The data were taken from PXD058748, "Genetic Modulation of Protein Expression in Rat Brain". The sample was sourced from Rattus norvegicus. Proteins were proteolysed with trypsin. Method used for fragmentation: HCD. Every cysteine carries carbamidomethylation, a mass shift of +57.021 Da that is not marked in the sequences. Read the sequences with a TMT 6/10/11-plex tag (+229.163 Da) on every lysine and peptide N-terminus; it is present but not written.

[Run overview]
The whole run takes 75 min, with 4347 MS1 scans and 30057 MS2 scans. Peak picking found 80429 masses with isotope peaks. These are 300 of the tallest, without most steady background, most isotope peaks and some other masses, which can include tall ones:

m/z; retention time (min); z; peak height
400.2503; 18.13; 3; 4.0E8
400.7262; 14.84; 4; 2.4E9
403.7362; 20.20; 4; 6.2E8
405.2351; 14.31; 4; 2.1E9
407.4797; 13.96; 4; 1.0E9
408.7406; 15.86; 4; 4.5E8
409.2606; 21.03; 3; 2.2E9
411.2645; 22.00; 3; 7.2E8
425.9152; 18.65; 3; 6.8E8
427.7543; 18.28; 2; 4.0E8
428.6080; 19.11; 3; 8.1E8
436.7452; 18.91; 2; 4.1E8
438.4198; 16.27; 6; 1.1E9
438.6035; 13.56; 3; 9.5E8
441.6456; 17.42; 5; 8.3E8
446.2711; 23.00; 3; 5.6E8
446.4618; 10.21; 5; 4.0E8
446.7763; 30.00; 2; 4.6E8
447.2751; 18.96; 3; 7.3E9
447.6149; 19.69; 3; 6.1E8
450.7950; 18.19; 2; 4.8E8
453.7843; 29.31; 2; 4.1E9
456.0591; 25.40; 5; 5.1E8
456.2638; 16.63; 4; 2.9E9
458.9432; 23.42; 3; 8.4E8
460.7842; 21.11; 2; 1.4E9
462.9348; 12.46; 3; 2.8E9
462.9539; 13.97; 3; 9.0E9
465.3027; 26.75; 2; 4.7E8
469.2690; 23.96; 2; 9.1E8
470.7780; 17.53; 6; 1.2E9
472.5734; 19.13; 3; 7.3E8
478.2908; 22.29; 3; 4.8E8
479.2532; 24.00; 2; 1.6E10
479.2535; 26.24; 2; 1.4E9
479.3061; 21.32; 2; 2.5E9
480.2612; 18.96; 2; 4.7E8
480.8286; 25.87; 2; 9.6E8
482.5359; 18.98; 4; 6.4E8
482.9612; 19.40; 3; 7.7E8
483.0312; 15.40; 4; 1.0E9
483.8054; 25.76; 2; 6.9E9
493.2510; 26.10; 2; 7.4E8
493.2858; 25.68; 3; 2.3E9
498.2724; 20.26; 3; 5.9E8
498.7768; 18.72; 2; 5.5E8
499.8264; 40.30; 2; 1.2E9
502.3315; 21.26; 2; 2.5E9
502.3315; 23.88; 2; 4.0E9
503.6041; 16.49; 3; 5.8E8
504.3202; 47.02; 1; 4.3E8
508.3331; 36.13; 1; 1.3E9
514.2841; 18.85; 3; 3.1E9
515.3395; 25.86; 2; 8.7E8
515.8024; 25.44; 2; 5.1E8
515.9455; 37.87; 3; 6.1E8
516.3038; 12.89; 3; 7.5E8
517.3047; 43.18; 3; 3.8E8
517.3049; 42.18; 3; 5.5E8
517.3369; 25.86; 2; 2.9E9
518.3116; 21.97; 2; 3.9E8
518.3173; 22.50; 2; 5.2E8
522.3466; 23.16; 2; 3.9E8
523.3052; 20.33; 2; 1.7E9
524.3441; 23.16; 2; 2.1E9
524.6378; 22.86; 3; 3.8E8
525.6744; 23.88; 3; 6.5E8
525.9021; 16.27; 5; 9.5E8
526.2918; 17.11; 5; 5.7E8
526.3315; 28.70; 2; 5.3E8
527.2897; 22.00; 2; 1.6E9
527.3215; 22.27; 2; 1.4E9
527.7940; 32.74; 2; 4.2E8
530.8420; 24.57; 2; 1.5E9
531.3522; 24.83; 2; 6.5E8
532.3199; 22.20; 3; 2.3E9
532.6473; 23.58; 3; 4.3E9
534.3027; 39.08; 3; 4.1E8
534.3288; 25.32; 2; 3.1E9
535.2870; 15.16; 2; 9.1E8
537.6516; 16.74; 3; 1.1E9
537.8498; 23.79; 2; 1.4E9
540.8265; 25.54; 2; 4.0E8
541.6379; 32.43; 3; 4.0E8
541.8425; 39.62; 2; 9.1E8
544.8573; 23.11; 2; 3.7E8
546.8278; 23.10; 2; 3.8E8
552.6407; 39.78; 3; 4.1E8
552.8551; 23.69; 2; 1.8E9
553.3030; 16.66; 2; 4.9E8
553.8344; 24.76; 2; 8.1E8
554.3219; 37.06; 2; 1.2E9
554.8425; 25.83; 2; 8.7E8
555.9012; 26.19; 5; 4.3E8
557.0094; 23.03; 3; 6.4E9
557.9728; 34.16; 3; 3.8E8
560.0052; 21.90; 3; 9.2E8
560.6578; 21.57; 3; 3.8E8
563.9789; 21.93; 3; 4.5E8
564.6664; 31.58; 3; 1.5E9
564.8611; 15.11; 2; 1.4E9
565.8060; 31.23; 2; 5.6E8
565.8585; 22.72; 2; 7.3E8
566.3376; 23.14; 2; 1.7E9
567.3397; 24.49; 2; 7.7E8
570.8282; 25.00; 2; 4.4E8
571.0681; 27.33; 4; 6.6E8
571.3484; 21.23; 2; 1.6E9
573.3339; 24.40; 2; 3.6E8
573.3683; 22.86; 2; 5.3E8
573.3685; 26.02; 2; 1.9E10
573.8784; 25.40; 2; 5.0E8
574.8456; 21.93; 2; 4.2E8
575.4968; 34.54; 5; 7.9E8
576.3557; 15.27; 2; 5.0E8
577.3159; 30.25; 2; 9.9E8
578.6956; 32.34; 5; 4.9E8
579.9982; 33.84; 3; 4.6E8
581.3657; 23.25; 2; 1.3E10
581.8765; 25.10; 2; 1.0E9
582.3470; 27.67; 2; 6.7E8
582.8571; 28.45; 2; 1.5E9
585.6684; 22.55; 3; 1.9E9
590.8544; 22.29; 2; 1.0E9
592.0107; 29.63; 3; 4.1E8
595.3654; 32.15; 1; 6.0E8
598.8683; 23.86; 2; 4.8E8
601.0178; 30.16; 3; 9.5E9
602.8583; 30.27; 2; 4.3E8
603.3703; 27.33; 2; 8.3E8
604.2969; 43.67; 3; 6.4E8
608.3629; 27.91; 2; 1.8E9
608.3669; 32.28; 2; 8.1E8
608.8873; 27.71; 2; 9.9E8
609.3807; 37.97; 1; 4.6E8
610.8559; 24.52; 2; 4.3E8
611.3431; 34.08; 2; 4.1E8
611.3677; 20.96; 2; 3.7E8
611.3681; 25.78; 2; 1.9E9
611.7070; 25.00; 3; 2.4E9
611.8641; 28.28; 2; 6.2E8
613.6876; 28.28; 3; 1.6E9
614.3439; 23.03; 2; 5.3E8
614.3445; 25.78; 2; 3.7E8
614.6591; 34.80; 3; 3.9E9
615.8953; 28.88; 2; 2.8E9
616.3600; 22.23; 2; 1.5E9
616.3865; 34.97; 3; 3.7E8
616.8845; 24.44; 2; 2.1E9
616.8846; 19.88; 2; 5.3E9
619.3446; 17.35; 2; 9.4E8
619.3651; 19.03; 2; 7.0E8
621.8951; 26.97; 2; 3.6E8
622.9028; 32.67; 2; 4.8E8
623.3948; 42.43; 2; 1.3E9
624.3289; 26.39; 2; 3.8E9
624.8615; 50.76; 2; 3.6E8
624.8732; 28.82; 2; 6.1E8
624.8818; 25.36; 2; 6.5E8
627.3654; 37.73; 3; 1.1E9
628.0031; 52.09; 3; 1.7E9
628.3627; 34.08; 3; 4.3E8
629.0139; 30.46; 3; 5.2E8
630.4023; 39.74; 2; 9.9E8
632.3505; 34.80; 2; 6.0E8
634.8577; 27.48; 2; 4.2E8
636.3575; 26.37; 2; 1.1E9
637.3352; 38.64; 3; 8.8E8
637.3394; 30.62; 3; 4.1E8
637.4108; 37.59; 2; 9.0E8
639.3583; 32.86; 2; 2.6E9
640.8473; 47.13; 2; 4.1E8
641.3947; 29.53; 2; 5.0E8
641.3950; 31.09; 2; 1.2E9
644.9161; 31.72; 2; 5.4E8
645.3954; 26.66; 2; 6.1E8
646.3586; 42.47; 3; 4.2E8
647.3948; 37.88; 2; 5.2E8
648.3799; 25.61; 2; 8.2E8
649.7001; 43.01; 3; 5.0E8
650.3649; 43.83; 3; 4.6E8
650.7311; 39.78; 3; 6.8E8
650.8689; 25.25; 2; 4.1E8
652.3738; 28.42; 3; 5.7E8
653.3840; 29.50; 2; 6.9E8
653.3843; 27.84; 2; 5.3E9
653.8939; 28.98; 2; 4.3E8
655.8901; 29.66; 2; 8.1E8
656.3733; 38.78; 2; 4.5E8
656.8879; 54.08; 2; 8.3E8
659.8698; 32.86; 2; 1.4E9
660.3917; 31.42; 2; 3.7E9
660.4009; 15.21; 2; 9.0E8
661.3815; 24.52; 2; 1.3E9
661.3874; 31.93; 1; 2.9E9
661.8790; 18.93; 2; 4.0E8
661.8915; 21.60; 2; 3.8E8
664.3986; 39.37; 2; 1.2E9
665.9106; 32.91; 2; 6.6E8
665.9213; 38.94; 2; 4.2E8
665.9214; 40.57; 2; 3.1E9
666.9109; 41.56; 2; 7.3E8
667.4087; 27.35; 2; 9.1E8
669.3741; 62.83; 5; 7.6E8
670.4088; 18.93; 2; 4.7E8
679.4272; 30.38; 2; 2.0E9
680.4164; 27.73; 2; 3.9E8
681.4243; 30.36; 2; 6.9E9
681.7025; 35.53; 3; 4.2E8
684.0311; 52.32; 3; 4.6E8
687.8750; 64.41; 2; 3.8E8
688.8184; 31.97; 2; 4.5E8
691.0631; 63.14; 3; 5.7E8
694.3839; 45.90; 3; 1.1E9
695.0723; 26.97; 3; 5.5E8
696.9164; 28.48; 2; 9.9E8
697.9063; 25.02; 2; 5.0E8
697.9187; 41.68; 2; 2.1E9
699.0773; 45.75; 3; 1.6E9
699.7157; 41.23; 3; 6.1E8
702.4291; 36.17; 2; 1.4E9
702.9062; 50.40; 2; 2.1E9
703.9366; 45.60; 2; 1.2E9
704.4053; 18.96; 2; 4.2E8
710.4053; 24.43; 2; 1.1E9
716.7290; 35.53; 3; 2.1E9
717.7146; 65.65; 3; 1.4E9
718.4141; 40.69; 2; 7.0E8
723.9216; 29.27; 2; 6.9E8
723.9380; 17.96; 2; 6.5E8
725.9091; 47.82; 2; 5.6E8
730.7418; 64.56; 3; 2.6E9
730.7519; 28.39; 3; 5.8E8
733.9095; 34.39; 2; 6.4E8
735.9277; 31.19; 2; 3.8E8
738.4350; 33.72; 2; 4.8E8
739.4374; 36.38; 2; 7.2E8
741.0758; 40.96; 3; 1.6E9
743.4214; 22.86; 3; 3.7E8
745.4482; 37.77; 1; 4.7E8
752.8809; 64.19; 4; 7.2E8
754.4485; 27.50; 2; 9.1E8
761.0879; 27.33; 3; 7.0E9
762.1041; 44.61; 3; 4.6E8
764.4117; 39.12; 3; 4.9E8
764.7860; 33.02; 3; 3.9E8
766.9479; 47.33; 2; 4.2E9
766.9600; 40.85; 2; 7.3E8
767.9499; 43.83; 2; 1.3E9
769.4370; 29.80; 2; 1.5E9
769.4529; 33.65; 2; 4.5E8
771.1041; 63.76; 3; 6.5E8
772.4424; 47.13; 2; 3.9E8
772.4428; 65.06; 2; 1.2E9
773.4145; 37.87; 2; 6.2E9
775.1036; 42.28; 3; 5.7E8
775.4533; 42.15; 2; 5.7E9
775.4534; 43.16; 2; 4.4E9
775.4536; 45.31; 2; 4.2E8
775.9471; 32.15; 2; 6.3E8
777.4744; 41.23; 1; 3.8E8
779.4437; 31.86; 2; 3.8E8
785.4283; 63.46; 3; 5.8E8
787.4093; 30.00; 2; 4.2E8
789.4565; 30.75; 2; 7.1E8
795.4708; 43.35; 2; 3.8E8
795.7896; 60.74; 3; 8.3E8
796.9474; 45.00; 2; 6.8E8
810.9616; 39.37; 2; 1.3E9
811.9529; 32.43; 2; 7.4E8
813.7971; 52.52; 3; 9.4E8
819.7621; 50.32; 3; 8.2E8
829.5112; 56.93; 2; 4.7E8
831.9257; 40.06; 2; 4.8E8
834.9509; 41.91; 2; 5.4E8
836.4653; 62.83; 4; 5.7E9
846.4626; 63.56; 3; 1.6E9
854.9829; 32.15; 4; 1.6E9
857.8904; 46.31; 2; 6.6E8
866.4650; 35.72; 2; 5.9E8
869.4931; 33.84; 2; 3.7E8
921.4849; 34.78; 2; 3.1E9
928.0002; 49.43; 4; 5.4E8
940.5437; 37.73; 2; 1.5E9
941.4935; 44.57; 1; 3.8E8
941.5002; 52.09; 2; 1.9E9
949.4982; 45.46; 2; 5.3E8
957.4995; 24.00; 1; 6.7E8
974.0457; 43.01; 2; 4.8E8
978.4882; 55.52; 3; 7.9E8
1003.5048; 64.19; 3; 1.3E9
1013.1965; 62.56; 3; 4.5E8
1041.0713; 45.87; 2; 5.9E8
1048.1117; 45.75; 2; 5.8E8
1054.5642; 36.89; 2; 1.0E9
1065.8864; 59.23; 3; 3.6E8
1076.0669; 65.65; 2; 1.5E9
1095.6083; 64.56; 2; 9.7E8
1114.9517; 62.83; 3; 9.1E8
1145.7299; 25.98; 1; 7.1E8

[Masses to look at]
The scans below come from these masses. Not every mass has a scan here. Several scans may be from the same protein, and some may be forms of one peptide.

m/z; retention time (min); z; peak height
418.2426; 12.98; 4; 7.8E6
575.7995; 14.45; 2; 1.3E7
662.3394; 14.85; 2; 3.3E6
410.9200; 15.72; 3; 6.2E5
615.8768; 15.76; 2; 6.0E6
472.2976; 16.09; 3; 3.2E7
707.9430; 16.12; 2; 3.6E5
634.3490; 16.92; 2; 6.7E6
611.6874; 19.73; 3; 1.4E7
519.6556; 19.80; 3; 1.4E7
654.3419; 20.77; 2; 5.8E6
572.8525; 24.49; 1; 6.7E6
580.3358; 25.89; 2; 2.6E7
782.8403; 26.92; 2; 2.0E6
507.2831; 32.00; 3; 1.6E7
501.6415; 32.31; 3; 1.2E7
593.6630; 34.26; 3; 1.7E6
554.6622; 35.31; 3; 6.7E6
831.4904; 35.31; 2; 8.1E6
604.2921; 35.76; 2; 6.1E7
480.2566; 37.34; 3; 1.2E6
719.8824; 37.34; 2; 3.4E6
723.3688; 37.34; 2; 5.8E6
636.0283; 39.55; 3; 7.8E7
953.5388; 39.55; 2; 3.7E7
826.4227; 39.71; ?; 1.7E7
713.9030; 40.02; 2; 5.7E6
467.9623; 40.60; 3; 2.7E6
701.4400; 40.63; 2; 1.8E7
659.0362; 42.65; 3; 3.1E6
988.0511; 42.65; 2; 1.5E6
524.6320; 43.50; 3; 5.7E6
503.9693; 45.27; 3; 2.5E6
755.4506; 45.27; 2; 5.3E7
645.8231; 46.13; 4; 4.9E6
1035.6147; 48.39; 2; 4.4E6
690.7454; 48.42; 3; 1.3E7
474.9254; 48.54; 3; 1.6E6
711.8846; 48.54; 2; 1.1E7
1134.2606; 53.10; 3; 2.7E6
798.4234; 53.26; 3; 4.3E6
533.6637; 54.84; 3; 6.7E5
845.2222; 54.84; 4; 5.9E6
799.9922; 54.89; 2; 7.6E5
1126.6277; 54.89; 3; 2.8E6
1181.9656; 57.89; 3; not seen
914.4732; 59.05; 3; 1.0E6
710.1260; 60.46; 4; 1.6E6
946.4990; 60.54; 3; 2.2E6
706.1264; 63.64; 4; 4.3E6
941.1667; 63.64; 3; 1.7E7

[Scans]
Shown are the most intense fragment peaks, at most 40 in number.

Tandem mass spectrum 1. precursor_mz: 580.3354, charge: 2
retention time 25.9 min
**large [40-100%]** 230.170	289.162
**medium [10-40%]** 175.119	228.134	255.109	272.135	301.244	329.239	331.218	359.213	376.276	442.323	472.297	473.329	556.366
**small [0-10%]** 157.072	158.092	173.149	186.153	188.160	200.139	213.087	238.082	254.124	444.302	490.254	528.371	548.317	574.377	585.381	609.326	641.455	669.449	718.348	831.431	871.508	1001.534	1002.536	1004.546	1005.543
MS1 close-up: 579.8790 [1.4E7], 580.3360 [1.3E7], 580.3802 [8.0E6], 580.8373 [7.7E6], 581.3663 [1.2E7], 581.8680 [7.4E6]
Assigned peaks:
* 158.092 = y1-NH3
* 175.119 = y1
* 200.139 = int. LN-CO
* 228.134 = int. LN
* 230.170 = whole tag
* 272.135 = y2-NH3
* 289.162 = y2
* 301.244 = a1
* 329.239 = b1
* 442.323 = b2
* 528.371 = a3
* 556.366 = b3
* 641.455 = a4
* 669.449 = b4
* 718.348 = y6
* 831.431 = y7
* 871.508 = b6
Best hit: VLNLSDNR
Assignment confidence: 0.60
Runners-up: VINLSDNR, 0.40
The I/L forms fit the peaks equally well.

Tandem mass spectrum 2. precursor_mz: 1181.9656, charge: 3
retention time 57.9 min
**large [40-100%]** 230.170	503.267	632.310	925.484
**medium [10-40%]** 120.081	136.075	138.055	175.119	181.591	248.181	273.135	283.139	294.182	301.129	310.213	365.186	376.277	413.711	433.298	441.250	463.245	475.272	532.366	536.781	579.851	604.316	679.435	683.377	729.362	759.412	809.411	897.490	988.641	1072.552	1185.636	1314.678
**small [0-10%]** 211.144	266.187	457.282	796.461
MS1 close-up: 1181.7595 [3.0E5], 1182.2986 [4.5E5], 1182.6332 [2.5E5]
Assigned peaks:
* 120.081 = immonium F
* 136.075 = immonium Y
* 211.144 = int. PL
* 230.170 = whole tag
* 273.135 = int. HY-CO
* 283.139 = int. PNA
* 294.182 = int. PPV
* 301.129 = int. HY
* 310.213 = int. PLV
* 376.277 = y1
* 433.298 = y2
* 441.250 = int. PPVF
* 457.282 = int. PVFL
* 475.272 = a3
* 503.267 = b3
* 532.366 = y3
* 604.316 = a4
* 632.310 = b4
* 679.435 = y4
* 683.377 = int. PPVFLE
* 729.362 = b5
* 897.490 = a7
* 925.484 = b7
* 988.641 = y7
* 1072.552 = b8
* 1185.636 = b9
* 1314.678 = b10
Best hit: GSEEPPVFLEIHYTGSPNATEAPLVFVGK
Assignment confidence: 0.90

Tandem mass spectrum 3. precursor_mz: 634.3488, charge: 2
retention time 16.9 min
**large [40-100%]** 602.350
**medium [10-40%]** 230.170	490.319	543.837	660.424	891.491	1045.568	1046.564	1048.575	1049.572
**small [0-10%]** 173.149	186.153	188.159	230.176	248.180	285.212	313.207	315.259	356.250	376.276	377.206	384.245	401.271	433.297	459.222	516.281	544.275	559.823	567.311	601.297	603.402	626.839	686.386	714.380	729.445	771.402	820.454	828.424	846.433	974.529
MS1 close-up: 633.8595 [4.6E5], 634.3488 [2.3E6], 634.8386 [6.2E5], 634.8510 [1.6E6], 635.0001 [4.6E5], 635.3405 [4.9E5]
Assigned peaks:
* 230.170 = whole tag
* 376.276 = y1
* 377.206 = b1
* 384.245 = b2-CH4SO
* 433.297 = y2
* 490.319 = y3
* 544.275 = b3-CH4SO
* 601.297 = b4-CH4SO
* 602.350 = precursor-CH4SO^2
* 603.402 = y4
* 660.424 = y5
* 714.380 = b5-CH4SO
* 771.402 = b6-CH4SO
* 820.454 = y6
* 828.424 = b7-CH4SO
* 891.491 = y7
Best hit: M[Oxidation]ACGLGGK
Assignment confidence: 0.99

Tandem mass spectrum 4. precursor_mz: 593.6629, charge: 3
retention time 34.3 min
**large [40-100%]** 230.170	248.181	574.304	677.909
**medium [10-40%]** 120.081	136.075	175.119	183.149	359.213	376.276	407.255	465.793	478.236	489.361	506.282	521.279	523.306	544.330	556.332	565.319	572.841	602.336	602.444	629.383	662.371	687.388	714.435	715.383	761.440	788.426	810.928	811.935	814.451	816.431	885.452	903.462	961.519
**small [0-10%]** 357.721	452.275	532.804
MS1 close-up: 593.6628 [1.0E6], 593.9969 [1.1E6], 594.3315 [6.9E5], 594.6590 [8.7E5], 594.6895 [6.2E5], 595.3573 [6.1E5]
Assigned peaks:
* 120.081 = immonium F
* 136.075 = immonium Y
* 175.119 = y1
* 230.170 = whole tag
* 359.213 = b1
* 532.804 = y9^2
* 556.332 = y5
* 687.388 = a5
* 715.383 = b5
* 814.451 = b6
* 961.519 = b7
Best hit: ELGGEVFYVGPARR
Assignment confidence: 0.90

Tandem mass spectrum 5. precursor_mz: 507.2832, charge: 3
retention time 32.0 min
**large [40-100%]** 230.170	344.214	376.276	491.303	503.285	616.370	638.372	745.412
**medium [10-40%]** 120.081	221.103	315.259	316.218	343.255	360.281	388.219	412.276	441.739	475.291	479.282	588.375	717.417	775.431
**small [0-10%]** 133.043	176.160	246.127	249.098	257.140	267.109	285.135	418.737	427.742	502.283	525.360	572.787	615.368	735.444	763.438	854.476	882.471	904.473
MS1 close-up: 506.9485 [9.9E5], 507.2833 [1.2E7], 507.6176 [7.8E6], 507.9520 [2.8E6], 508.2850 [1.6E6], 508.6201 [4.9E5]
Assigned peaks:
* 120.081 = immonium F
* 133.043 = immonium C(cam)
* 230.170 = whole tag
* 249.098 = int. EH-H2O
* 257.140 = int. HF-CO
* 267.109 = int. EH
* 285.135 = int. HF
* 315.259 = a1
* 343.255 = b1
* 376.276 = y1
* 388.219 = y4^2
* 441.739 = b5^2
* 475.291 = a2
* 491.303 = y2
* 503.285 = b2
* 572.787 = b7^2
* 588.375 = a3
* 616.370 = b3
* 638.372 = y3
* 717.417 = a4
* 745.412 = b4
* 775.431 = y4
* 854.476 = a5
* 882.471 = b5
* 904.473 = y5
Best hit: LCIEHFDK
Assignment confidence: 0.99

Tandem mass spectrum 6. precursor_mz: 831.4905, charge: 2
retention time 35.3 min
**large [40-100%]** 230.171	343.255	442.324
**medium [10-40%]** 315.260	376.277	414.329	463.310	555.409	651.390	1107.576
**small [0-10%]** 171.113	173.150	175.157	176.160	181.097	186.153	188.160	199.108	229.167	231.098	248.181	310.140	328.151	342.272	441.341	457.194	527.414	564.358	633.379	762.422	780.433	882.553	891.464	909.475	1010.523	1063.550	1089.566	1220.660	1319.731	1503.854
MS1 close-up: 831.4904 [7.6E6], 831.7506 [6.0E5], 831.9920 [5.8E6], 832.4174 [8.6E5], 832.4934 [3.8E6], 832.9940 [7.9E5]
Assigned peaks:
* 171.113 = int. PT-CO
* 181.097 = int. PT-H2O
* 199.108 = int. PT
* 230.171 = whole tag
* 231.098 = int. TE
* 310.140 = int. PTE-H2O
* 315.260 = a1
* 328.151 = int. PTE
* 343.255 = b1
* 376.277 = y1
* 414.329 = a2
* 442.324 = b2
* 457.194 = int. PTEE
* 463.310 = y2
* 527.414 = a3
* 555.409 = b3
* 564.358 = y3
* 633.379 = y4-H2O
* 651.390 = y4
* 762.422 = y5-H2O
* 780.433 = y5
* 882.553 = b6
* 891.464 = y6-H2O
* 909.475 = y6
* 1010.523 = y7
* 1089.566 = y8-H2O
* 1107.576 = y8
* 1220.660 = y9
* 1319.731 = y10
Best hit: LVLPTEESTSK
Assignment confidence: 0.99

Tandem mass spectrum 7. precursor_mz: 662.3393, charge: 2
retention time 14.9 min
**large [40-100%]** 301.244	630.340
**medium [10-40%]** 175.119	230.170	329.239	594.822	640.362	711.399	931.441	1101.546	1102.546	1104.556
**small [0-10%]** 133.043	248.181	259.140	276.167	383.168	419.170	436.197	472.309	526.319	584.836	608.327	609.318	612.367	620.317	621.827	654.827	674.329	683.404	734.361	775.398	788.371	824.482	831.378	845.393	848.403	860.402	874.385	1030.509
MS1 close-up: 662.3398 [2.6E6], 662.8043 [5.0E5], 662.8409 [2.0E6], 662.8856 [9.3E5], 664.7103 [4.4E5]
Assigned peaks:
* 133.043 = immonium C(cam)
* 175.119 = y1
* 230.170 = whole tag
* 259.140 = y2-NH3
* 276.167 = y2
* 301.244 = a1
* 329.239 = b1
* 419.170 = y3-NH3
* 436.197 = y3
* 526.319 = b3-CH4SO
* 620.317 = y5
* 630.340 = precursor-CH4SO^2
* 640.362 = b4-CH4SO
* 711.399 = b5-CH4SO
* 734.361 = y6
* 775.398 = b5
* 824.482 = b6-CH4SO
* 831.378 = y7-NH3
* 848.403 = y7
* 931.441 = y8-CH4SO
* 1030.509 = b7-H2O
Best hit: VM[Oxidation]NNAICTR
Assignment confidence: 0.99

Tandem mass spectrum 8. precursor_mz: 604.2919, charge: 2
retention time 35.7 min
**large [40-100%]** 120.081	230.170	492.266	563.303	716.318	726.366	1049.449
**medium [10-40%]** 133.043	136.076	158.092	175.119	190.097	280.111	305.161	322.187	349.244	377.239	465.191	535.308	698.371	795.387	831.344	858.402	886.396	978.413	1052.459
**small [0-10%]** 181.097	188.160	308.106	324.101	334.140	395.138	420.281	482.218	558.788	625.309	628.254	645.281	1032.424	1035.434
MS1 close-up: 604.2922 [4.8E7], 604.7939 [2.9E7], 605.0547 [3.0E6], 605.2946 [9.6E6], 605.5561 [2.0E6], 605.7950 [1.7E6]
Assigned peaks:
* 120.081 = immonium F
* 133.043 = immonium C(cam)
* 136.076 = immonium Y
* 158.092 = y1-NH3
* 175.119 = y1
* 230.170 = whole tag
* 280.111 = int. CF-CO
* 305.161 = y2-NH3
* 308.106 = int. CF
* 322.187 = y2
* 324.101 = int. YC
* 349.244 = a1
* 377.239 = b1
* 395.138 = int. AYC
* 465.191 = y3-NH3
* 482.218 = y3
* 492.266 = b2
* 535.308 = a3
* 563.303 = b3
* 628.254 = y4-NH3
* 645.281 = y4
* 698.371 = a4
* 716.318 = y5
* 726.366 = b4
* 831.344 = y6
* 858.402 = a5
* 886.396 = b5
Best hit: FDAYCFR
Assignment confidence: 0.99

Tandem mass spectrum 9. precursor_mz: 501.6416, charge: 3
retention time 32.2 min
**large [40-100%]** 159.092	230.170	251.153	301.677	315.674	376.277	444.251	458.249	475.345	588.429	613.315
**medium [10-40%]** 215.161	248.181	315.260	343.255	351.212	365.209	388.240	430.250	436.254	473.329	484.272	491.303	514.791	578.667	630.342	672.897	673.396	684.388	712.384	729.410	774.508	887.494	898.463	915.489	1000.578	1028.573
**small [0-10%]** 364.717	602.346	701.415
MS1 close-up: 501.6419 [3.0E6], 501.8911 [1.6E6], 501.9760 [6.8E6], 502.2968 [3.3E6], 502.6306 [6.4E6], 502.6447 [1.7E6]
Assigned peaks:
* 159.092 = immonium W
* 230.170 = whole tag
* 376.277 = y1
* 475.345 = y2
* 588.429 = y3
* 602.346 = a4
* 613.315 = b4-NH3
* 630.342 = b4
* 701.415 = a5
* 712.384 = b5-NH3
* 729.410 = b5
* 774.508 = y4
* 887.494 = a6
* 898.463 = b6-NH3
* 915.489 = b6
* 1000.578 = a7
* 1028.573 = b7
Best hit: QNTGVWLVK
Assignment confidence: 0.99

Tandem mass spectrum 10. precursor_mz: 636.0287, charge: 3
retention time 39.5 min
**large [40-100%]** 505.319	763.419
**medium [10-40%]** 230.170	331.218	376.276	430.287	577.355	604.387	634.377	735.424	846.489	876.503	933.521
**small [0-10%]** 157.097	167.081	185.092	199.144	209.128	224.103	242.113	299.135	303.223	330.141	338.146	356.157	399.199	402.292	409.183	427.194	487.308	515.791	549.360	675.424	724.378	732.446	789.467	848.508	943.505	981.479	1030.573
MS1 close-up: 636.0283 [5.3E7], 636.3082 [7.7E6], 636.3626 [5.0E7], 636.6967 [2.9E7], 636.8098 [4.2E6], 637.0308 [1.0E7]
Assigned peaks:
* 157.097 = int. PS-CO
* 167.081 = int. PS-H2O
* 185.092 = int. PS
* 224.103 = int. PSG-H2O
* 230.170 = whole tag
* 242.113 = int. PSG
* 299.135 = int. PSGG
* 303.223 = a1
* 331.218 = b1
* 356.157 = int. PSGGG
* 376.276 = y1
* 402.292 = a2
* 427.194 = int. PSGGGA
* 430.287 = b2
* 487.308 = y2-H2O
* 505.319 = y2
* 515.791 = y9^2
* 549.360 = a3
* 577.355 = b3
* 604.387 = y3
* 634.377 = b4
* 675.424 = y4
* 732.446 = y5
* 735.424 = a5
* 763.419 = b5
* 789.467 = y6
* 846.489 = y7
* 848.508 = a6
* 876.503 = b6
* 933.521 = y8
* 1030.573 = y9
Best hit: TVFGELPSGGGAVEK
Assignment confidence: 0.99

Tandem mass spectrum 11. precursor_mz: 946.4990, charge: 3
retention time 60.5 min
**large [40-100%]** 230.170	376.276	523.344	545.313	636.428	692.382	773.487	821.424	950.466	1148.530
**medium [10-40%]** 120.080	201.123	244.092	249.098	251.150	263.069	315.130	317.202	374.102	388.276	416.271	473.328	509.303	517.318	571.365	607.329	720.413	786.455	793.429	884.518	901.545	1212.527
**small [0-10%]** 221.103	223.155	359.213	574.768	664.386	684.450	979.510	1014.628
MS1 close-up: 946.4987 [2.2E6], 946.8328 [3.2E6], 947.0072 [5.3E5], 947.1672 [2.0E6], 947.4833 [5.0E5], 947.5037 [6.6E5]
Assigned peaks:
* 120.080 = immonium F
* 223.155 = int. HL-CO
* 230.170 = whole tag
* 244.092 = int. DQ
* 251.150 = int. HL
* 263.069 = int. M[Oxidation]D
* 315.130 = int. DQA
* 317.202 = b1
* 376.276 = y1
* 388.276 = a2
* 416.271 = b2
* 517.318 = a3
* 523.344 = y2
* 545.313 = b3
* 636.428 = y3
* 664.386 = a4
* 692.382 = b4
* 773.487 = y4
* 793.429 = a5
* 821.424 = b5
* 884.518 = y5-NH3
* 901.545 = y5
* 950.466 = b6
* 1014.628 = y6
* 1148.530 = b8-CH4SO
* 1212.527 = b8
Best hit: SVEFEEM[Oxidation]DILDQAALQHLFK
Assignment confidence: 0.99

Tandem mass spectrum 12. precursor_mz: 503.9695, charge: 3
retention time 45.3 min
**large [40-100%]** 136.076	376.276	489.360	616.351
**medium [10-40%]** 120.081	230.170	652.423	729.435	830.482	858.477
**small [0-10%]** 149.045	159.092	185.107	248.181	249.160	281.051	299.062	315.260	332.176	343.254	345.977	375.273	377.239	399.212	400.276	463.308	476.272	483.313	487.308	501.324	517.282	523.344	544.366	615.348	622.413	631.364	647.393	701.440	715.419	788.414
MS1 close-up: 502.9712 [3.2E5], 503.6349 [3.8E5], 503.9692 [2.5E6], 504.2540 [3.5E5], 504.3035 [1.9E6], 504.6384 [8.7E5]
Assigned peaks:
* 136.076 = immonium Y
* 230.170 = whole tag
* 315.260 = a1
* 343.254 = b1
* 376.276 = y1
* 400.276 = b2
* 483.313 = b3-H2O
* 489.360 = y2
* 501.324 = b3
* 616.351 = b4
* 652.423 = y3
* 701.440 = a5
* 729.435 = b5
* 830.482 = a6
* 858.477 = b6
Best hit: LGTDLEYLK
Assignment confidence: 0.99

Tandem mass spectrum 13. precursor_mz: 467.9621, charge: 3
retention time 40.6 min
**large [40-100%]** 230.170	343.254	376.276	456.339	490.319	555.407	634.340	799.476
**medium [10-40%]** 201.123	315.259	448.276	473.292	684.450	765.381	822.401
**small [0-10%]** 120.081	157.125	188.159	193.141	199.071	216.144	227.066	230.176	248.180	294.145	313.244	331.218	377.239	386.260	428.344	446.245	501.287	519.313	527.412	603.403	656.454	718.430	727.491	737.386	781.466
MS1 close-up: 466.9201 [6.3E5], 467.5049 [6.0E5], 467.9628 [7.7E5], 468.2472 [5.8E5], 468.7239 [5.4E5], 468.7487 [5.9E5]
Assigned peaks:
* 230.170 = whole tag
* 315.259 = a1
* 343.254 = b1
* 376.276 = y1
* 428.344 = a2
* 456.339 = b2
* 473.292 = y2-NH3
* 490.319 = y2
* 527.412 = a3
* 555.407 = b3
* 603.403 = y3
* 656.454 = a4
* 684.450 = b4
* 718.430 = y4
* 781.466 = b5-H2O
* 799.476 = b5
Best hit: LLVEDLNK
Assignment confidence: 0.99

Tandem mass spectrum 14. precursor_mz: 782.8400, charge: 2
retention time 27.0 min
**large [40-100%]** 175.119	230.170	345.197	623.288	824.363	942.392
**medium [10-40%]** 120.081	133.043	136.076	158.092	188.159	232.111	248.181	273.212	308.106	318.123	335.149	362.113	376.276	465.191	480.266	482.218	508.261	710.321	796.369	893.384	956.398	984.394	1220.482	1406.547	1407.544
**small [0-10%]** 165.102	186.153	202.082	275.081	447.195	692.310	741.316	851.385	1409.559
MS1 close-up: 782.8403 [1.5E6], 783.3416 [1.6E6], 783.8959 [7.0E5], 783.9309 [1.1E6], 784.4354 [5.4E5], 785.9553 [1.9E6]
Assigned peaks:
* 120.081 = immonium F
* 133.043 = immonium C(cam)
* 136.076 = immonium Y
* 158.092 = y1-NH3
* 175.119 = y1
* 202.082 = int. SN
* 230.170 = whole tag
* 275.081 = int. NC
* 308.106 = int. FC
* 318.123 = y2-NH3
* 335.149 = y2
* 345.197 = b1
* 362.113 = int. SNC
* 465.191 = y3-NH3
* 480.266 = a2
* 482.218 = y3
* 508.261 = b2
* 623.288 = b3
* 692.310 = b4-H2O
* 710.321 = b4
* 741.316 = y5
* 796.369 = a5
* 824.363 = b5
* 942.392 = y7
* 956.398 = a6
* 984.394 = b6
* 1220.482 = y9
Best hit: DYDSNCVFCR
Assignment confidence: 0.99

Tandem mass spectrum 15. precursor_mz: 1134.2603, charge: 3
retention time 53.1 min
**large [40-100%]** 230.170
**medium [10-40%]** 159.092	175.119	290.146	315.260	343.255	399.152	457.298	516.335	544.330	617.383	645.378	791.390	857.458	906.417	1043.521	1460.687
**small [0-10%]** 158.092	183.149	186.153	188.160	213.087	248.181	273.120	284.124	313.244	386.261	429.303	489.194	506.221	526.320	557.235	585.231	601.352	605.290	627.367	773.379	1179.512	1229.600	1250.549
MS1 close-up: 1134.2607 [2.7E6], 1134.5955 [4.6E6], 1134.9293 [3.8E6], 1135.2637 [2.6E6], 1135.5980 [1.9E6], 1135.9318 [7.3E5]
Assigned peaks:
* 158.092 = y1-NH3
* 159.092 = immonium W
* 175.119 = y1
* 213.087 = int. PD
* 230.170 = whole tag
* 273.120 = y2-NH3
* 284.124 = int. PDA
* 290.146 = y2
* 315.260 = a1
* 343.255 = b1
* 399.152 = int. PDAD
* 429.303 = a2
* 457.298 = b2
* 489.194 = y4-NH3
* 506.221 = y4
* 516.335 = a3
* 526.320 = b3-H2O
* 544.330 = b3
* 585.231 = int. PDADW
* 605.290 = y5
* 617.383 = a4
* 627.367 = b4-H2O
* 645.378 = b4
* 773.379 = y7-H2O
* 791.390 = y7
* 857.458 = b6
* 906.417 = y8
* 1043.521 = b8
* 1179.512 = y11
* 1229.600 = b9
* 1250.549 = y12
* 1460.687 = y14
Best hit: LNSTPDADWLQLKPLAGTDDSVVSEDR
Assignment confidence: 0.99

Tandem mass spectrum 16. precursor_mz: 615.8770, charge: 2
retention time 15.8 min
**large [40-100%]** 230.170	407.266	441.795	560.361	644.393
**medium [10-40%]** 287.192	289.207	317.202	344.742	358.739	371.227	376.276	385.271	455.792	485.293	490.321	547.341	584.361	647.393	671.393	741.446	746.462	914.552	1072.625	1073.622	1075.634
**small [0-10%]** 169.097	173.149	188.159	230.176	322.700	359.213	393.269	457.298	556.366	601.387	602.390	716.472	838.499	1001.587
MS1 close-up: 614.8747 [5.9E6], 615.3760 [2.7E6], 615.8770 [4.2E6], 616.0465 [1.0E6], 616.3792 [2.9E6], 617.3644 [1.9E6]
Assigned peaks:
* 230.170 = whole tag
* 289.207 = a1
* 317.202 = b1
* 376.276 = y1
* 457.298 = a3
* 485.293 = b3
* 556.366 = a4
* 560.361 = y3
* 584.361 = b4
* 647.393 = y4
* 671.393 = b5
* 746.462 = y5
* 914.552 = y7
Best hit: SPAVSPSK
Assignment confidence: 0.99

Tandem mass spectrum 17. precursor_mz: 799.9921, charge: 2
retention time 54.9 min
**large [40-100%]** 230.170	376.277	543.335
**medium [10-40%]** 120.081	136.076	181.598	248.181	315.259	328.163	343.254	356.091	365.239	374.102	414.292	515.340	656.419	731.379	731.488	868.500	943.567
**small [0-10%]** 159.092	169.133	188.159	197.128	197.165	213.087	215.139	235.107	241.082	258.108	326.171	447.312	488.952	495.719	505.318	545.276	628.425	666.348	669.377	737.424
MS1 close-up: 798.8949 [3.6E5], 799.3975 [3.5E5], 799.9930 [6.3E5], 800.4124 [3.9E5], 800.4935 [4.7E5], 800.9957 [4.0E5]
Assigned peaks:
* 230.170 = whole tag
* 315.259 = a1
* 326.171 = int. IPD
* 343.254 = b1
* 376.277 = y1
* 414.292 = b2
* 505.318 = y2
* 515.340 = a3
* 543.335 = b3
* 628.425 = a4
* 656.419 = b4
* 731.488 = y4
* 868.500 = b6
* 943.567 = y6
Best hit: LAEIPDLLEK
Assignment confidence: 0.99

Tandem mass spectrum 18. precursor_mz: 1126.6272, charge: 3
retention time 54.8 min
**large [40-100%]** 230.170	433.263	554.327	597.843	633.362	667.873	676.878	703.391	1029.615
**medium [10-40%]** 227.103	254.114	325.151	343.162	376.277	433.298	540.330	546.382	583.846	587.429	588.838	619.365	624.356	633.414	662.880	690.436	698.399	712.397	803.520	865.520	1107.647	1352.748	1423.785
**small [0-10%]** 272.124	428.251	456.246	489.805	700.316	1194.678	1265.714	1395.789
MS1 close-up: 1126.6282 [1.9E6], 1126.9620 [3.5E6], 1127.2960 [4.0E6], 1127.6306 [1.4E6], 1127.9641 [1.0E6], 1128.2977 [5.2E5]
Assigned peaks:
* 227.103 = int. PE
* 230.170 = whole tag
* 254.114 = int. PSS-H2O
* 272.124 = int. PSS
* 343.162 = int. PSSA
* 376.277 = y1
* 433.263 = b3^2
* 433.298 = y2
* 456.246 = int. PSSAL
* 489.805 = b4^2
* 546.382 = y3
* 554.327 = b5^2
* 587.429 = b1
* 588.838 = b6-H2O^2
* 597.843 = b6^2
* 624.356 = b7-H2O^2
* 633.362 = b7^2
* 633.414 = y4
* 667.873 = b8-H2O^2
* 676.878 = b8^2
* 690.436 = y5
* 703.391 = b9-H2O^2
* 712.397 = b9^2
* 803.520 = y6
* 865.520 = b3
* 1029.615 = y8
* 1107.647 = b5
* 1194.678 = b6
* 1265.714 = b7
* 1352.748 = b8
* 1395.789 = a9
* 1423.785 = b9
Best hit: KYDLESASAILPSSALEDPELGSLGK
Assignment confidence: 0.99

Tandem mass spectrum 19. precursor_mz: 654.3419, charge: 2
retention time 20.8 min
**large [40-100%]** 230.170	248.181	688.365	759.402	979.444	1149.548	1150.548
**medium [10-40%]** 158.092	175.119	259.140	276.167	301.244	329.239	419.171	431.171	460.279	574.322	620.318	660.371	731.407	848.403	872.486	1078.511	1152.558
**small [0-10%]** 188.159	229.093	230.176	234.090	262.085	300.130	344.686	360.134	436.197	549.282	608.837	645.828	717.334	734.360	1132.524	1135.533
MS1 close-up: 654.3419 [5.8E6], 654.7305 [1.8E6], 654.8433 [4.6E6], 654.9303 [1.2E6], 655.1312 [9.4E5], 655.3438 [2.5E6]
Against scan 7, the neutral mass is about 15.99 Da lighter. Shared peaks include that scan's b1, y1, y2, y3, y5, y6 and y7. Shifted by that mass: that scan's b5 to 759.402.
Assigned peaks:
* 158.092 = y1-NH3
* 175.119 = y1
* 229.093 = int. NN
* 230.170 = whole tag
* 234.090 = int. CT-CO
* 259.140 = y2-NH3
* 262.085 = int. CT
* 276.167 = y2
* 300.130 = int. NNA
* 301.244 = a1
* 329.239 = b1
* 360.134 = int. MNN
* 419.171 = y3-NH3
* 431.171 = int. MNNA
* 436.197 = y3
* 460.279 = b2
* 549.282 = y4
* 574.322 = b3
* 620.318 = y5
* 645.828 = precursor-NH3^2
* 660.371 = a4
* 688.365 = b4
* 717.334 = y6-NH3
* 731.407 = a5
* 734.360 = y6
* 759.402 = b5
* 848.403 = y7
* 872.486 = b6
* 979.444 = y8
Best hit: VMNNAICTR
Assignment confidence: 0.99

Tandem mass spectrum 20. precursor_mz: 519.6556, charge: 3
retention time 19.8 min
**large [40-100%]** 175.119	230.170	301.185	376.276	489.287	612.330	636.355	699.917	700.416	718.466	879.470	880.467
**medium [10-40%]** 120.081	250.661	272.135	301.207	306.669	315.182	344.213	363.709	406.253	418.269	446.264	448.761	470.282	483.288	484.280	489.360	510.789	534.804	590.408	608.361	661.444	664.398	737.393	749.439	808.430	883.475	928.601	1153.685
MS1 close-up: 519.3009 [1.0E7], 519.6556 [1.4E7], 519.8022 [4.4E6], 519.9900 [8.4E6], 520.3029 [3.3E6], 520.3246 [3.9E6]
Assigned peaks:
* 230.170 = whole tag
* 250.661 = b2^2
* 306.669 = b3-NH3^2
* 315.182 = b3^2
* 344.213 = b1
* 363.709 = b4^2
* 376.276 = y1
* 448.761 = b6^2
* 483.288 = b2-NH3
* 484.280 = b7^2
* 489.360 = y2
* 534.804 = b8^2
* 590.408 = y3
* 612.330 = b3-NH3
* 661.444 = y4
* 718.466 = y5
* 928.601 = y7
Best hit: NREPLGATIK
Assignment confidence: 0.99

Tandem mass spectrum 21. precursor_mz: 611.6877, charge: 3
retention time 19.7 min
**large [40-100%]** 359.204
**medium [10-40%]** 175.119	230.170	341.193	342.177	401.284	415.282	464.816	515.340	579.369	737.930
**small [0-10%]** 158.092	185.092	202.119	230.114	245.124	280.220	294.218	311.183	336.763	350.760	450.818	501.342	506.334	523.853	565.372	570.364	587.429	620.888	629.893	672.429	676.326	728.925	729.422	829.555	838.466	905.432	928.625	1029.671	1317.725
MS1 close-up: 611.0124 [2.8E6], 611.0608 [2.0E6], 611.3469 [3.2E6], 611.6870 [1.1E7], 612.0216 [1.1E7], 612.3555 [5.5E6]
Assigned peaks:
* 158.092 = y1-NH3
* 175.119 = y1
* 185.092 = int. PS
* 202.119 = int. TQ-CO
* 230.114 = int. TQ
* 230.170 = whole tag
* 245.124 = y2-NH3
* 294.218 = b1^2
* 341.193 = y3-H2O
* 342.177 = y3-NH3
* 350.760 = b2^2
* 359.204 = y3
* 415.282 = b3^2
* 464.816 = b4^2
* 506.334 = b5-H2O^2
* 515.340 = b5^2
* 570.364 = b6-H2O^2
* 579.369 = b6^2
* 587.429 = b1
* 620.888 = b7-H2O^2
* 629.893 = b7^2
* 676.326 = y6
* 728.925 = b9-H2O^2
* 729.422 = b9-NH3^2
* 737.930 = b9^2
* 829.555 = b3
* 905.432 = y8
* 928.625 = b4
* 1029.671 = b5
Best hit: KLEVTQTTDPSR
Assignment confidence: 0.99

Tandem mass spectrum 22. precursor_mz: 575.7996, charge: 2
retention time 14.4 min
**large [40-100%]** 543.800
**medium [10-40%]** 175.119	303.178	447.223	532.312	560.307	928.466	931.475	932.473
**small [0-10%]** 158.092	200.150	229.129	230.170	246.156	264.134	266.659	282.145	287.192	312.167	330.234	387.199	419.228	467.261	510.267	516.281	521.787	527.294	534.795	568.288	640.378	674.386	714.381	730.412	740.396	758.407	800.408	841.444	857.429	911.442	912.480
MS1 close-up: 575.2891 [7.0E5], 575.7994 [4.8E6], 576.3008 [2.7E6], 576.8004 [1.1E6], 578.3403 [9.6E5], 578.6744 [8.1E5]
Assigned peaks:
* 158.092 = y1-NH3
* 175.119 = y1
* 229.129 = y2-NH3
* 230.170 = whole tag
* 246.156 = y2
* 287.192 = b1
* 419.228 = a2
* 447.223 = b2
* 527.294 = y5-CH4SO
* 532.312 = a3
* 543.800 = precursor-CH4SO^2
* 560.307 = b3
* 640.378 = y6-CH4SO
* 730.412 = a5
* 740.396 = b5-H2O
* 758.407 = b5
* 800.408 = y7-CH4SO
* 841.444 = b6-CH4SO
* 912.480 = b7-CH4SO
Best hit: GCIPTM[Oxidation]AR
Assignment confidence: 0.99

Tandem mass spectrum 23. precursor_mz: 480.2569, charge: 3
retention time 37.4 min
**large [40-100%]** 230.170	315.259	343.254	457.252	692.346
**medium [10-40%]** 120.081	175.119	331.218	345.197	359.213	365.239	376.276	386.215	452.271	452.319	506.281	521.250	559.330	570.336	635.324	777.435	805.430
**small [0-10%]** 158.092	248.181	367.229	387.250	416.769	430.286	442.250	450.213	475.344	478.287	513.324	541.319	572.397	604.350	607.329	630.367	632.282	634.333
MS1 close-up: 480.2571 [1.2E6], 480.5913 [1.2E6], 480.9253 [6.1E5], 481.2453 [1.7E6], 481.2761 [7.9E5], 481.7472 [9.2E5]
Assigned peaks:
* 120.081 = immonium F
* 158.092 = y1-NH3
* 175.119 = y1
* 230.170 = whole tag
* 331.218 = a1
* 359.213 = b1
* 386.215 = y3-CH4SO
* 450.213 = y3
* 457.252 = y4-CH4SO
* 478.287 = a2
* 506.281 = b2
* 521.250 = y4
* 570.336 = y5-CH4SO
* 607.329 = a3
* 634.333 = y5
* 635.324 = b3
* 692.346 = b4
* 777.435 = a5
* 805.430 = b5
Best hit: EFEGLLAQM[Oxidation]R
Assignment confidence: 0.99

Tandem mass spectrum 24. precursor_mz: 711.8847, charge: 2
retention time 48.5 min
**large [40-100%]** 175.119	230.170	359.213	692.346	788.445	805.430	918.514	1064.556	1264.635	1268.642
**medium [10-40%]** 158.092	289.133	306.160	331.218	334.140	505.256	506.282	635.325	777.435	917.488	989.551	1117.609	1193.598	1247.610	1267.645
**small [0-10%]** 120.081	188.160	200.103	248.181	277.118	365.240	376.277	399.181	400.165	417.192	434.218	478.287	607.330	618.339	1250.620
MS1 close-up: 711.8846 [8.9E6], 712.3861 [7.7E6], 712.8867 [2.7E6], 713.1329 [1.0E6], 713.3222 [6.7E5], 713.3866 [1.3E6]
Against scan 23, the neutral mass is about 15.99 Da lighter. The peaks in common include scan 23's b1, b2, b3, b4, b5 and y1. Moved by the same mass: that scan's y3 to 434.218, y4 to 505.256, y5 to 618.339.
Assigned peaks:
* 120.081 = immonium F
* 158.092 = y1-NH3
* 175.119 = y1
* 200.103 = int. AQ
* 230.170 = whole tag
* 277.118 = int. FE
* 289.133 = y2-NH3
* 306.160 = y2
* 331.218 = a1
* 334.140 = int. FEG
* 359.213 = b1
* 417.192 = y3-NH3
* 434.218 = y3
* 478.287 = a2
* 505.256 = y4
* 506.282 = b2
* 607.330 = a3
* 618.339 = y5
* 635.325 = b3
* 692.346 = b4
* 777.435 = a5
* 788.445 = y7
* 805.430 = b5
* 917.488 = y8
* 918.514 = b6
* 989.551 = b7
* 1064.556 = y9
* 1117.609 = b8
Best hit: EFEGLLAQMR
Assignment confidence: 0.99

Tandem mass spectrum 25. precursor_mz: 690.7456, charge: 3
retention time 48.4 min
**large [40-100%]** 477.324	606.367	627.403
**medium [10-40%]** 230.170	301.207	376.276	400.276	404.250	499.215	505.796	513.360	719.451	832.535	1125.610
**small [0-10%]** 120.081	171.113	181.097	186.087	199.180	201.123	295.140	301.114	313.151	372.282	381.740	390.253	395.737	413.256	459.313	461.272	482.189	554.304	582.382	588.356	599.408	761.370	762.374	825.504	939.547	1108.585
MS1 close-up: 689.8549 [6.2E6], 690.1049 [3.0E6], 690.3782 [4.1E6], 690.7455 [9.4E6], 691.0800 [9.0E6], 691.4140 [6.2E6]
Assigned peaks:
* 186.087 = int. NA
* 230.170 = whole tag
* 295.140 = int. NPT-H2O
* 301.114 = int. NAD
* 301.207 = b1
* 313.151 = int. NPT
* 372.282 = a2
* 376.276 = y1
* 400.276 = b2
* 459.313 = y2-H2O
* 477.324 = y2
* 499.215 = int. PTNAD
* 513.360 = b3
* 588.356 = y3-H2O
* 599.408 = a4
* 606.367 = y3
* 627.403 = b4
* 719.451 = y4
* 825.504 = b6
* 832.535 = y5
* 939.547 = b7
* 1108.585 = b9-NH3
* 1125.610 = b9
Best hit: AVLNPTNADILIETK
Assignment confidence: 0.99

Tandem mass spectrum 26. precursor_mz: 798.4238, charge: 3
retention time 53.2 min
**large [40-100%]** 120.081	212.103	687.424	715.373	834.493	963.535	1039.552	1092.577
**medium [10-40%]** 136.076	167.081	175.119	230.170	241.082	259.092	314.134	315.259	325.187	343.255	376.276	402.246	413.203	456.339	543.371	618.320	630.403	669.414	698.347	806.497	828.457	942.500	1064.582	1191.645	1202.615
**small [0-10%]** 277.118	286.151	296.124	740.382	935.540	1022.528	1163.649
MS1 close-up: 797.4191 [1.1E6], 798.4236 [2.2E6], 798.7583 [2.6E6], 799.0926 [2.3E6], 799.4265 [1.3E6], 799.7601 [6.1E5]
Assigned peaks:
* 120.081 = immonium F
* 136.076 = immonium Y
* 175.119 = y1
* 212.103 = int. PN
* 230.170 = whole tag
* 241.082 = int. EE-H2O
* 259.092 = int. EE
* 277.118 = int. FE
* 286.151 = y2-NH3
* 296.124 = int. PSE-H2O
* 314.134 = int. PSE
* 315.259 = a1
* 325.187 = int. PNL
* 343.255 = b1
* 402.246 = y3
* 413.203 = int. PSEV
* 456.339 = b2
* 543.371 = b3
* 618.320 = y5
* 630.403 = b4
* 669.414 = b5-H2O
* 687.424 = b5
* 698.347 = y6-NH3
* 715.373 = y6
* 806.497 = a6
* 828.457 = y7
* 834.493 = b6
* 935.540 = a7
* 942.500 = y8
* 963.535 = b7
* 1022.528 = y9-NH3
* 1039.552 = y9
* 1064.582 = a8
* 1092.577 = b8
* 1163.649 = a9
* 1191.645 = b9
* 1202.615 = y10
Best hit: LLSSGFEEVYPNLPSEVQR
Assignment confidence: 0.99

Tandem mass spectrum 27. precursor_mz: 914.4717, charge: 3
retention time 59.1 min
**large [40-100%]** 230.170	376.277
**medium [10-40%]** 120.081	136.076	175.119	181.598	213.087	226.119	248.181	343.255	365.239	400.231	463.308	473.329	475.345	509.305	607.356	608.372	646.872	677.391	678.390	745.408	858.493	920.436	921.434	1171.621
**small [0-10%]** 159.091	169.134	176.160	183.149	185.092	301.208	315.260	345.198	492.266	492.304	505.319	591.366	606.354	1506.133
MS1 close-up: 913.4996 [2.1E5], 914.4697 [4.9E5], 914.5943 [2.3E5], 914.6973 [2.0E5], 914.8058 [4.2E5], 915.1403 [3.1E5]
Assigned peaks:
* 136.076 = immonium Y
* 159.091 = immonium W
* 230.170 = whole tag
* 315.260 = a1
* 343.255 = b1
* 376.277 = y1
* 463.308 = y2
* 591.366 = y4
* 745.408 = b4
* 858.493 = b5
* 1171.621 = b8
Best hit: LWSEIPSEIAIDDYDSSGASK
Assignment confidence: 0.90

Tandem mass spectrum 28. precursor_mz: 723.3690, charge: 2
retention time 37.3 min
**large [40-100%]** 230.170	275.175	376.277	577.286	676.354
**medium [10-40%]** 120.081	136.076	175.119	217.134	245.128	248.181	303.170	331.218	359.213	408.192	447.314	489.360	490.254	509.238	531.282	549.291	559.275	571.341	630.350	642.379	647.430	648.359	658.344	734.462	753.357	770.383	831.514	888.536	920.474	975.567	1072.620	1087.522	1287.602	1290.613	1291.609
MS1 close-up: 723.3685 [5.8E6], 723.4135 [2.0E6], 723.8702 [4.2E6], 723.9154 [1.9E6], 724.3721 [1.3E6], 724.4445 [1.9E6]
Assigned peaks:
* 120.081 = immonium F
* 136.076 = immonium Y
* 175.119 = y1
* 217.134 = int. PF-CO
* 230.170 = whole tag
* 245.128 = int. PF
* 331.218 = a1
* 359.213 = b1
* 408.192 = int. PFY
* 490.254 = b2
* 509.238 = y4-NH3
* 549.291 = a3
* 559.275 = b3-H2O
* 577.286 = b3
* 648.359 = a4
* 658.344 = b4-H2O
* 676.354 = b4
* 753.357 = y6-NH3
* 770.383 = y6
* 920.474 = b6
* 1087.522 = y9
Best hit: EMSVPFYTSR
Assignment confidence: 0.99

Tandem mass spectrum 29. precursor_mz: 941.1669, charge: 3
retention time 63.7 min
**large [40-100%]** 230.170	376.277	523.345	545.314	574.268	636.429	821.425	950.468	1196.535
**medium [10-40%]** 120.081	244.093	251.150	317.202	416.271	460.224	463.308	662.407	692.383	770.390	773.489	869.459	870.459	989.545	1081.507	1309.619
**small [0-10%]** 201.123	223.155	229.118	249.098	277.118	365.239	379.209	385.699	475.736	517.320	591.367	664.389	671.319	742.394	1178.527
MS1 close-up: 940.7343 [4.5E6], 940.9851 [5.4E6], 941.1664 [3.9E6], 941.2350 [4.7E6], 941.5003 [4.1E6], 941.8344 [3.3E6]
Relative to scan 11, the neutral mass is about 16.00 Da lighter. Shared peaks include that scan's b3, b4, b5, b6, y1, y2, y3 and y4. Shifted by that mass: scan 11's b8 to 1196.535.
Assigned peaks:
* 120.081 = immonium F
* 201.123 = int. VE-CO
* 223.155 = int. HL-CO
* 229.118 = int. VE
* 230.170 = whole tag
* 244.093 = int. DQ
* 251.150 = int. HL
* 277.118 = int. EF
* 317.202 = b1
* 376.277 = y1
* 379.209 = int. LQH
* 416.271 = b2
* 517.320 = a3
* 523.345 = y2
* 545.314 = b3
* 636.429 = y3
* 664.389 = a4
* 692.383 = b4
* 773.489 = y4
* 821.425 = b5
* 950.468 = b6
* 1081.507 = b7
* 1178.527 = b8-H2O
* 1196.535 = b8
* 1309.619 = b9
Best hit: SVEFEEMDILDQAALQHLFK
Assignment confidence: 0.99

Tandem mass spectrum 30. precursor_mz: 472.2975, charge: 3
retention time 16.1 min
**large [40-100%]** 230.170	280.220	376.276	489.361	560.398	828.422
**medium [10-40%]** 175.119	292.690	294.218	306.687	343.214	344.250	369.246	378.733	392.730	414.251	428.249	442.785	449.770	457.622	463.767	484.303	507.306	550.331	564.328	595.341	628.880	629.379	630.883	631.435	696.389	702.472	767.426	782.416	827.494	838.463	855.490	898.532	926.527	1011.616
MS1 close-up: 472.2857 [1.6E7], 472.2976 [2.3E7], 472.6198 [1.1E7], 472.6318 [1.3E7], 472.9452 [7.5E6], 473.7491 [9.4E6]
Assigned peaks:
* 230.170 = whole tag
* 306.687 = b3^2
* 376.276 = y1
* 392.730 = b5^2
* 428.249 = b6^2
* 463.767 = b7^2
* 489.361 = y2
* 560.398 = y3
* 595.341 = b3-NH3
* 631.435 = y4
* 696.389 = b4-NH3
* 702.472 = y5
* 767.426 = b5-NH3
* 827.494 = a6
* 838.463 = b6-NH3
* 855.490 = b6
* 898.532 = a7
* 926.527 = b7
Best hit: RPETAAALK
Assignment confidence: 0.99

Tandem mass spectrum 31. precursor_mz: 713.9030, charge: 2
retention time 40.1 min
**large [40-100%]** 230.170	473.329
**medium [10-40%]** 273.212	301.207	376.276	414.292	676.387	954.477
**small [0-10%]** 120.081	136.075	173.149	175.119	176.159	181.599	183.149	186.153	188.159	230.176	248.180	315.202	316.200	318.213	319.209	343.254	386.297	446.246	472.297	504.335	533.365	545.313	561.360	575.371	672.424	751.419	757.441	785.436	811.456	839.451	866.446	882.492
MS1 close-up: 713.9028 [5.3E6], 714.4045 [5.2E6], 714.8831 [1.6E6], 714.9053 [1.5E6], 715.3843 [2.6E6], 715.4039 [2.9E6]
Assigned peaks:
* 120.081 = immonium F
* 136.075 = immonium Y
* 230.170 = whole tag
* 273.212 = a1
* 301.207 = b1
* 376.276 = y1
* 386.297 = a2
* 414.292 = b2
* 473.329 = y2
* 533.365 = a3
* 561.360 = b3
* 676.387 = b4
* 751.419 = y4
* 811.456 = a5
* 839.451 = b5
* 866.446 = y5
* 954.477 = b6
Best hit: ALFDYDPK
Assignment confidence: 0.99

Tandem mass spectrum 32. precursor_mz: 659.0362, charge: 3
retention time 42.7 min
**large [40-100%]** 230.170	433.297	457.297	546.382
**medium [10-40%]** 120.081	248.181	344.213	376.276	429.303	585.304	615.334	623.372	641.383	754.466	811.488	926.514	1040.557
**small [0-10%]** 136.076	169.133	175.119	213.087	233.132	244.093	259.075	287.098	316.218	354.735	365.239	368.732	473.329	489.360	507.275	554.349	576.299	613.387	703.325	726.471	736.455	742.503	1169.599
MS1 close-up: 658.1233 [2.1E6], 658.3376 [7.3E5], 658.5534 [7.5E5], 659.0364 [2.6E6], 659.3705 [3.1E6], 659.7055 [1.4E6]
Assigned peaks:
* 230.170 = whole tag
* 244.093 = int. NE
* 287.098 = int. GDN
* 316.218 = a1
* 344.213 = b1
* 376.276 = y1
* 429.303 = a2
* 433.297 = y2
* 457.297 = b2
* 546.382 = y3
* 554.349 = b3
* 613.387 = a4
* 623.372 = b4-H2O
* 641.383 = b4
* 726.471 = a5
* 736.455 = b5-H2O
* 742.503 = y5-CH4SO
* 754.466 = b5
* 811.488 = b6
* 926.514 = b7
* 1040.557 = b8
* 1169.599 = b9
Best hit: NLPSLGDNEM[Oxidation]LIGK
Assignment confidence: 0.99

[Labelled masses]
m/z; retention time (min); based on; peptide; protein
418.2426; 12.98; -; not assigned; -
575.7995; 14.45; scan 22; GCIPTM[Oxidation]AR; Slc25a11
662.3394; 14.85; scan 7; VM[Oxidation]NNAICTR; Fabp5
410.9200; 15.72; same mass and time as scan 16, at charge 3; SPAVSPSK; Add2
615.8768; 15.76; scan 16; SPAVSPSK; Add2
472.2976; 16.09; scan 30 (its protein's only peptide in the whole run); RPETAAALK; Mrps6 (rests on one peptide)
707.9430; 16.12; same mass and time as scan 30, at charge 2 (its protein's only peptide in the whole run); RPETAAALK; Mrps6 (rests on one peptide)
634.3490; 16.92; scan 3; M[Oxidation]ACGLGGK; Ipo5
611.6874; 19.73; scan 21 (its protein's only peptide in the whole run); KLEVTQTTDPSR; Sez6l2 (rests on one peptide)
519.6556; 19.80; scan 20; NREPLGATIK; Mpp7
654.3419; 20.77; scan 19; VMNNAICTR; Fabp5
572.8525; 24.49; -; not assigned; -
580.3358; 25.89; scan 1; VLNLSDNR (I or L uncertain); Lrrc7
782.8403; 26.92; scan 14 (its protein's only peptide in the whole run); DYDSNCVFCR; Hint3 (rests on one peptide)
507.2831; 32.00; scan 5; LCIEHFDK; Slc39a10
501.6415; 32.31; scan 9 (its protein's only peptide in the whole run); QNTGVWLVK; Gtf2f2 (rests on one peptide)
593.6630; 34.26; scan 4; ELGGEVFYVGPARR; Ncan
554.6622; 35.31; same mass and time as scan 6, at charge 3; LVLPTEESTSK; Vwa8
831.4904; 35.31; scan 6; LVLPTEESTSK; Vwa8
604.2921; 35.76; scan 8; FDAYCFR; Ncan
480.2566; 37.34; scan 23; EFEGLLAQM[Oxidation]R; Limch1
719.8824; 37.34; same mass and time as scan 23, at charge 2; EFEGLLAQM[Oxidation]R; Limch1
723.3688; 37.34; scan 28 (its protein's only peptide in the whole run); EMSVPFYTSR; Gfod1 (rests on one peptide)
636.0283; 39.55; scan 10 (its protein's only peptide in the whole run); TVFGELPSGGGAVEK; Galm (rests on one peptide)
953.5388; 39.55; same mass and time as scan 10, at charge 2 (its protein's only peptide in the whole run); TVFGELPSGGGAVEK; Galm (rests on one peptide)
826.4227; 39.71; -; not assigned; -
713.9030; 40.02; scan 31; ALFDYDPK; Mpp7
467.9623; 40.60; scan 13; LLVEDLNK; Slc39a10
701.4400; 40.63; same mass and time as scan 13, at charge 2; LLVEDLNK; Slc39a10
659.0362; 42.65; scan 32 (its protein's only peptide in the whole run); NLPSLGDNEM[Oxidation]LIGK; Slc7a14 (rests on one peptide)
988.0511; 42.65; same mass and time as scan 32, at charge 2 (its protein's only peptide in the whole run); NLPSLGDNEM[Oxidation]LIGK; Slc7a14 (rests on one peptide)
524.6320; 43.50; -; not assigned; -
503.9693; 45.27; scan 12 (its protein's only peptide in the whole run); LGTDLEYLK; Ogt (rests on one peptide)
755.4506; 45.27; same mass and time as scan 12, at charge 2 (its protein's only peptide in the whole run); LGTDLEYLK; Ogt (rests on one peptide)
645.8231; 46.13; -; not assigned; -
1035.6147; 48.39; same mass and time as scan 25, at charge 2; AVLNPTNADILIETK; Itpr1
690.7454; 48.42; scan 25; AVLNPTNADILIETK; Itpr1
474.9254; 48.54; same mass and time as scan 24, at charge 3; EFEGLLAQMR; Limch1
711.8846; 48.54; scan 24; EFEGLLAQMR; Limch1
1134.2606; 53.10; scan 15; LNSTPDADWLQLKPLAGTDDSVVSEDR; Slc39a10
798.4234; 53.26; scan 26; LLSSGFEEVYPNLPSEVQR; a variant or close relative of Ipo5
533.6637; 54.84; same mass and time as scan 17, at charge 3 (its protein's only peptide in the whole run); LAEIPDLLEK; Erbb3 (rests on one peptide)
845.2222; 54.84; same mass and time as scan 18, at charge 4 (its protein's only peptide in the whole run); KYDLESASAILPSSALEDPELGSLGK; Rab11fip5 (rests on one peptide)
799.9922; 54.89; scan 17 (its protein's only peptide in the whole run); LAEIPDLLEK; Erbb3 (rests on one peptide)
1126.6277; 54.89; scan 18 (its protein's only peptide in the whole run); KYDLESASAILPSSALEDPELGSLGK; Rab11fip5 (rests on one peptide)
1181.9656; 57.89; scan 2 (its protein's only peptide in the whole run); GSEEPPVFLEIHYTGSPNATEAPLVFVGK; Lap3 (rests on one peptide)
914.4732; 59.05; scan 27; LWSEIPSEIAIDDYDSSGASK; Itpr1
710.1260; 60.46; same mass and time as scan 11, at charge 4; SVEFEEM[Oxidation]DILDQAALQHLFK; Gale
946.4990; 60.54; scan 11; SVEFEEM[Oxidation]DILDQAALQHLFK; Gale
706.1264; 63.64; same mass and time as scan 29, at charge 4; SVEFEEMDILDQAALQHLFK; Gale
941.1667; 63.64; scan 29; SVEFEEMDILDQAALQHLFK; Gale

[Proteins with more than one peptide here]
- Scans 3 and 26: 2 peptides of Importin 5 (Ipo5, A0ABK0LAL4) or of its close relatives.
- Scans 4 and 8: 2 peptides of Neurocan core protein (Ncan, P55067). These scans cover residues 256-269 and 350-356 of its 1257 residues.
- Scans 5, 13 and 15: 3 peptides of Solute carrier family 39 member 10 (Slc39a10, D4A517). These scans cover residues 387-402 and 562-588 of its 844 residues.
- Scans 20 and 31: 2 peptides of MAGUK p55 subfamily member 7 (Mpp7, Q5U2Y3). These scans cover residues 145-154 and 235-242 of its 576 residues.
- Scans 25 and 27: 2 peptides of Inositol 1,4,5-trisphosphate-gated calcium channel ITPR1 (Itpr1, P29994). These scans cover residues 655-669 and 806-826 of its 2750 residues.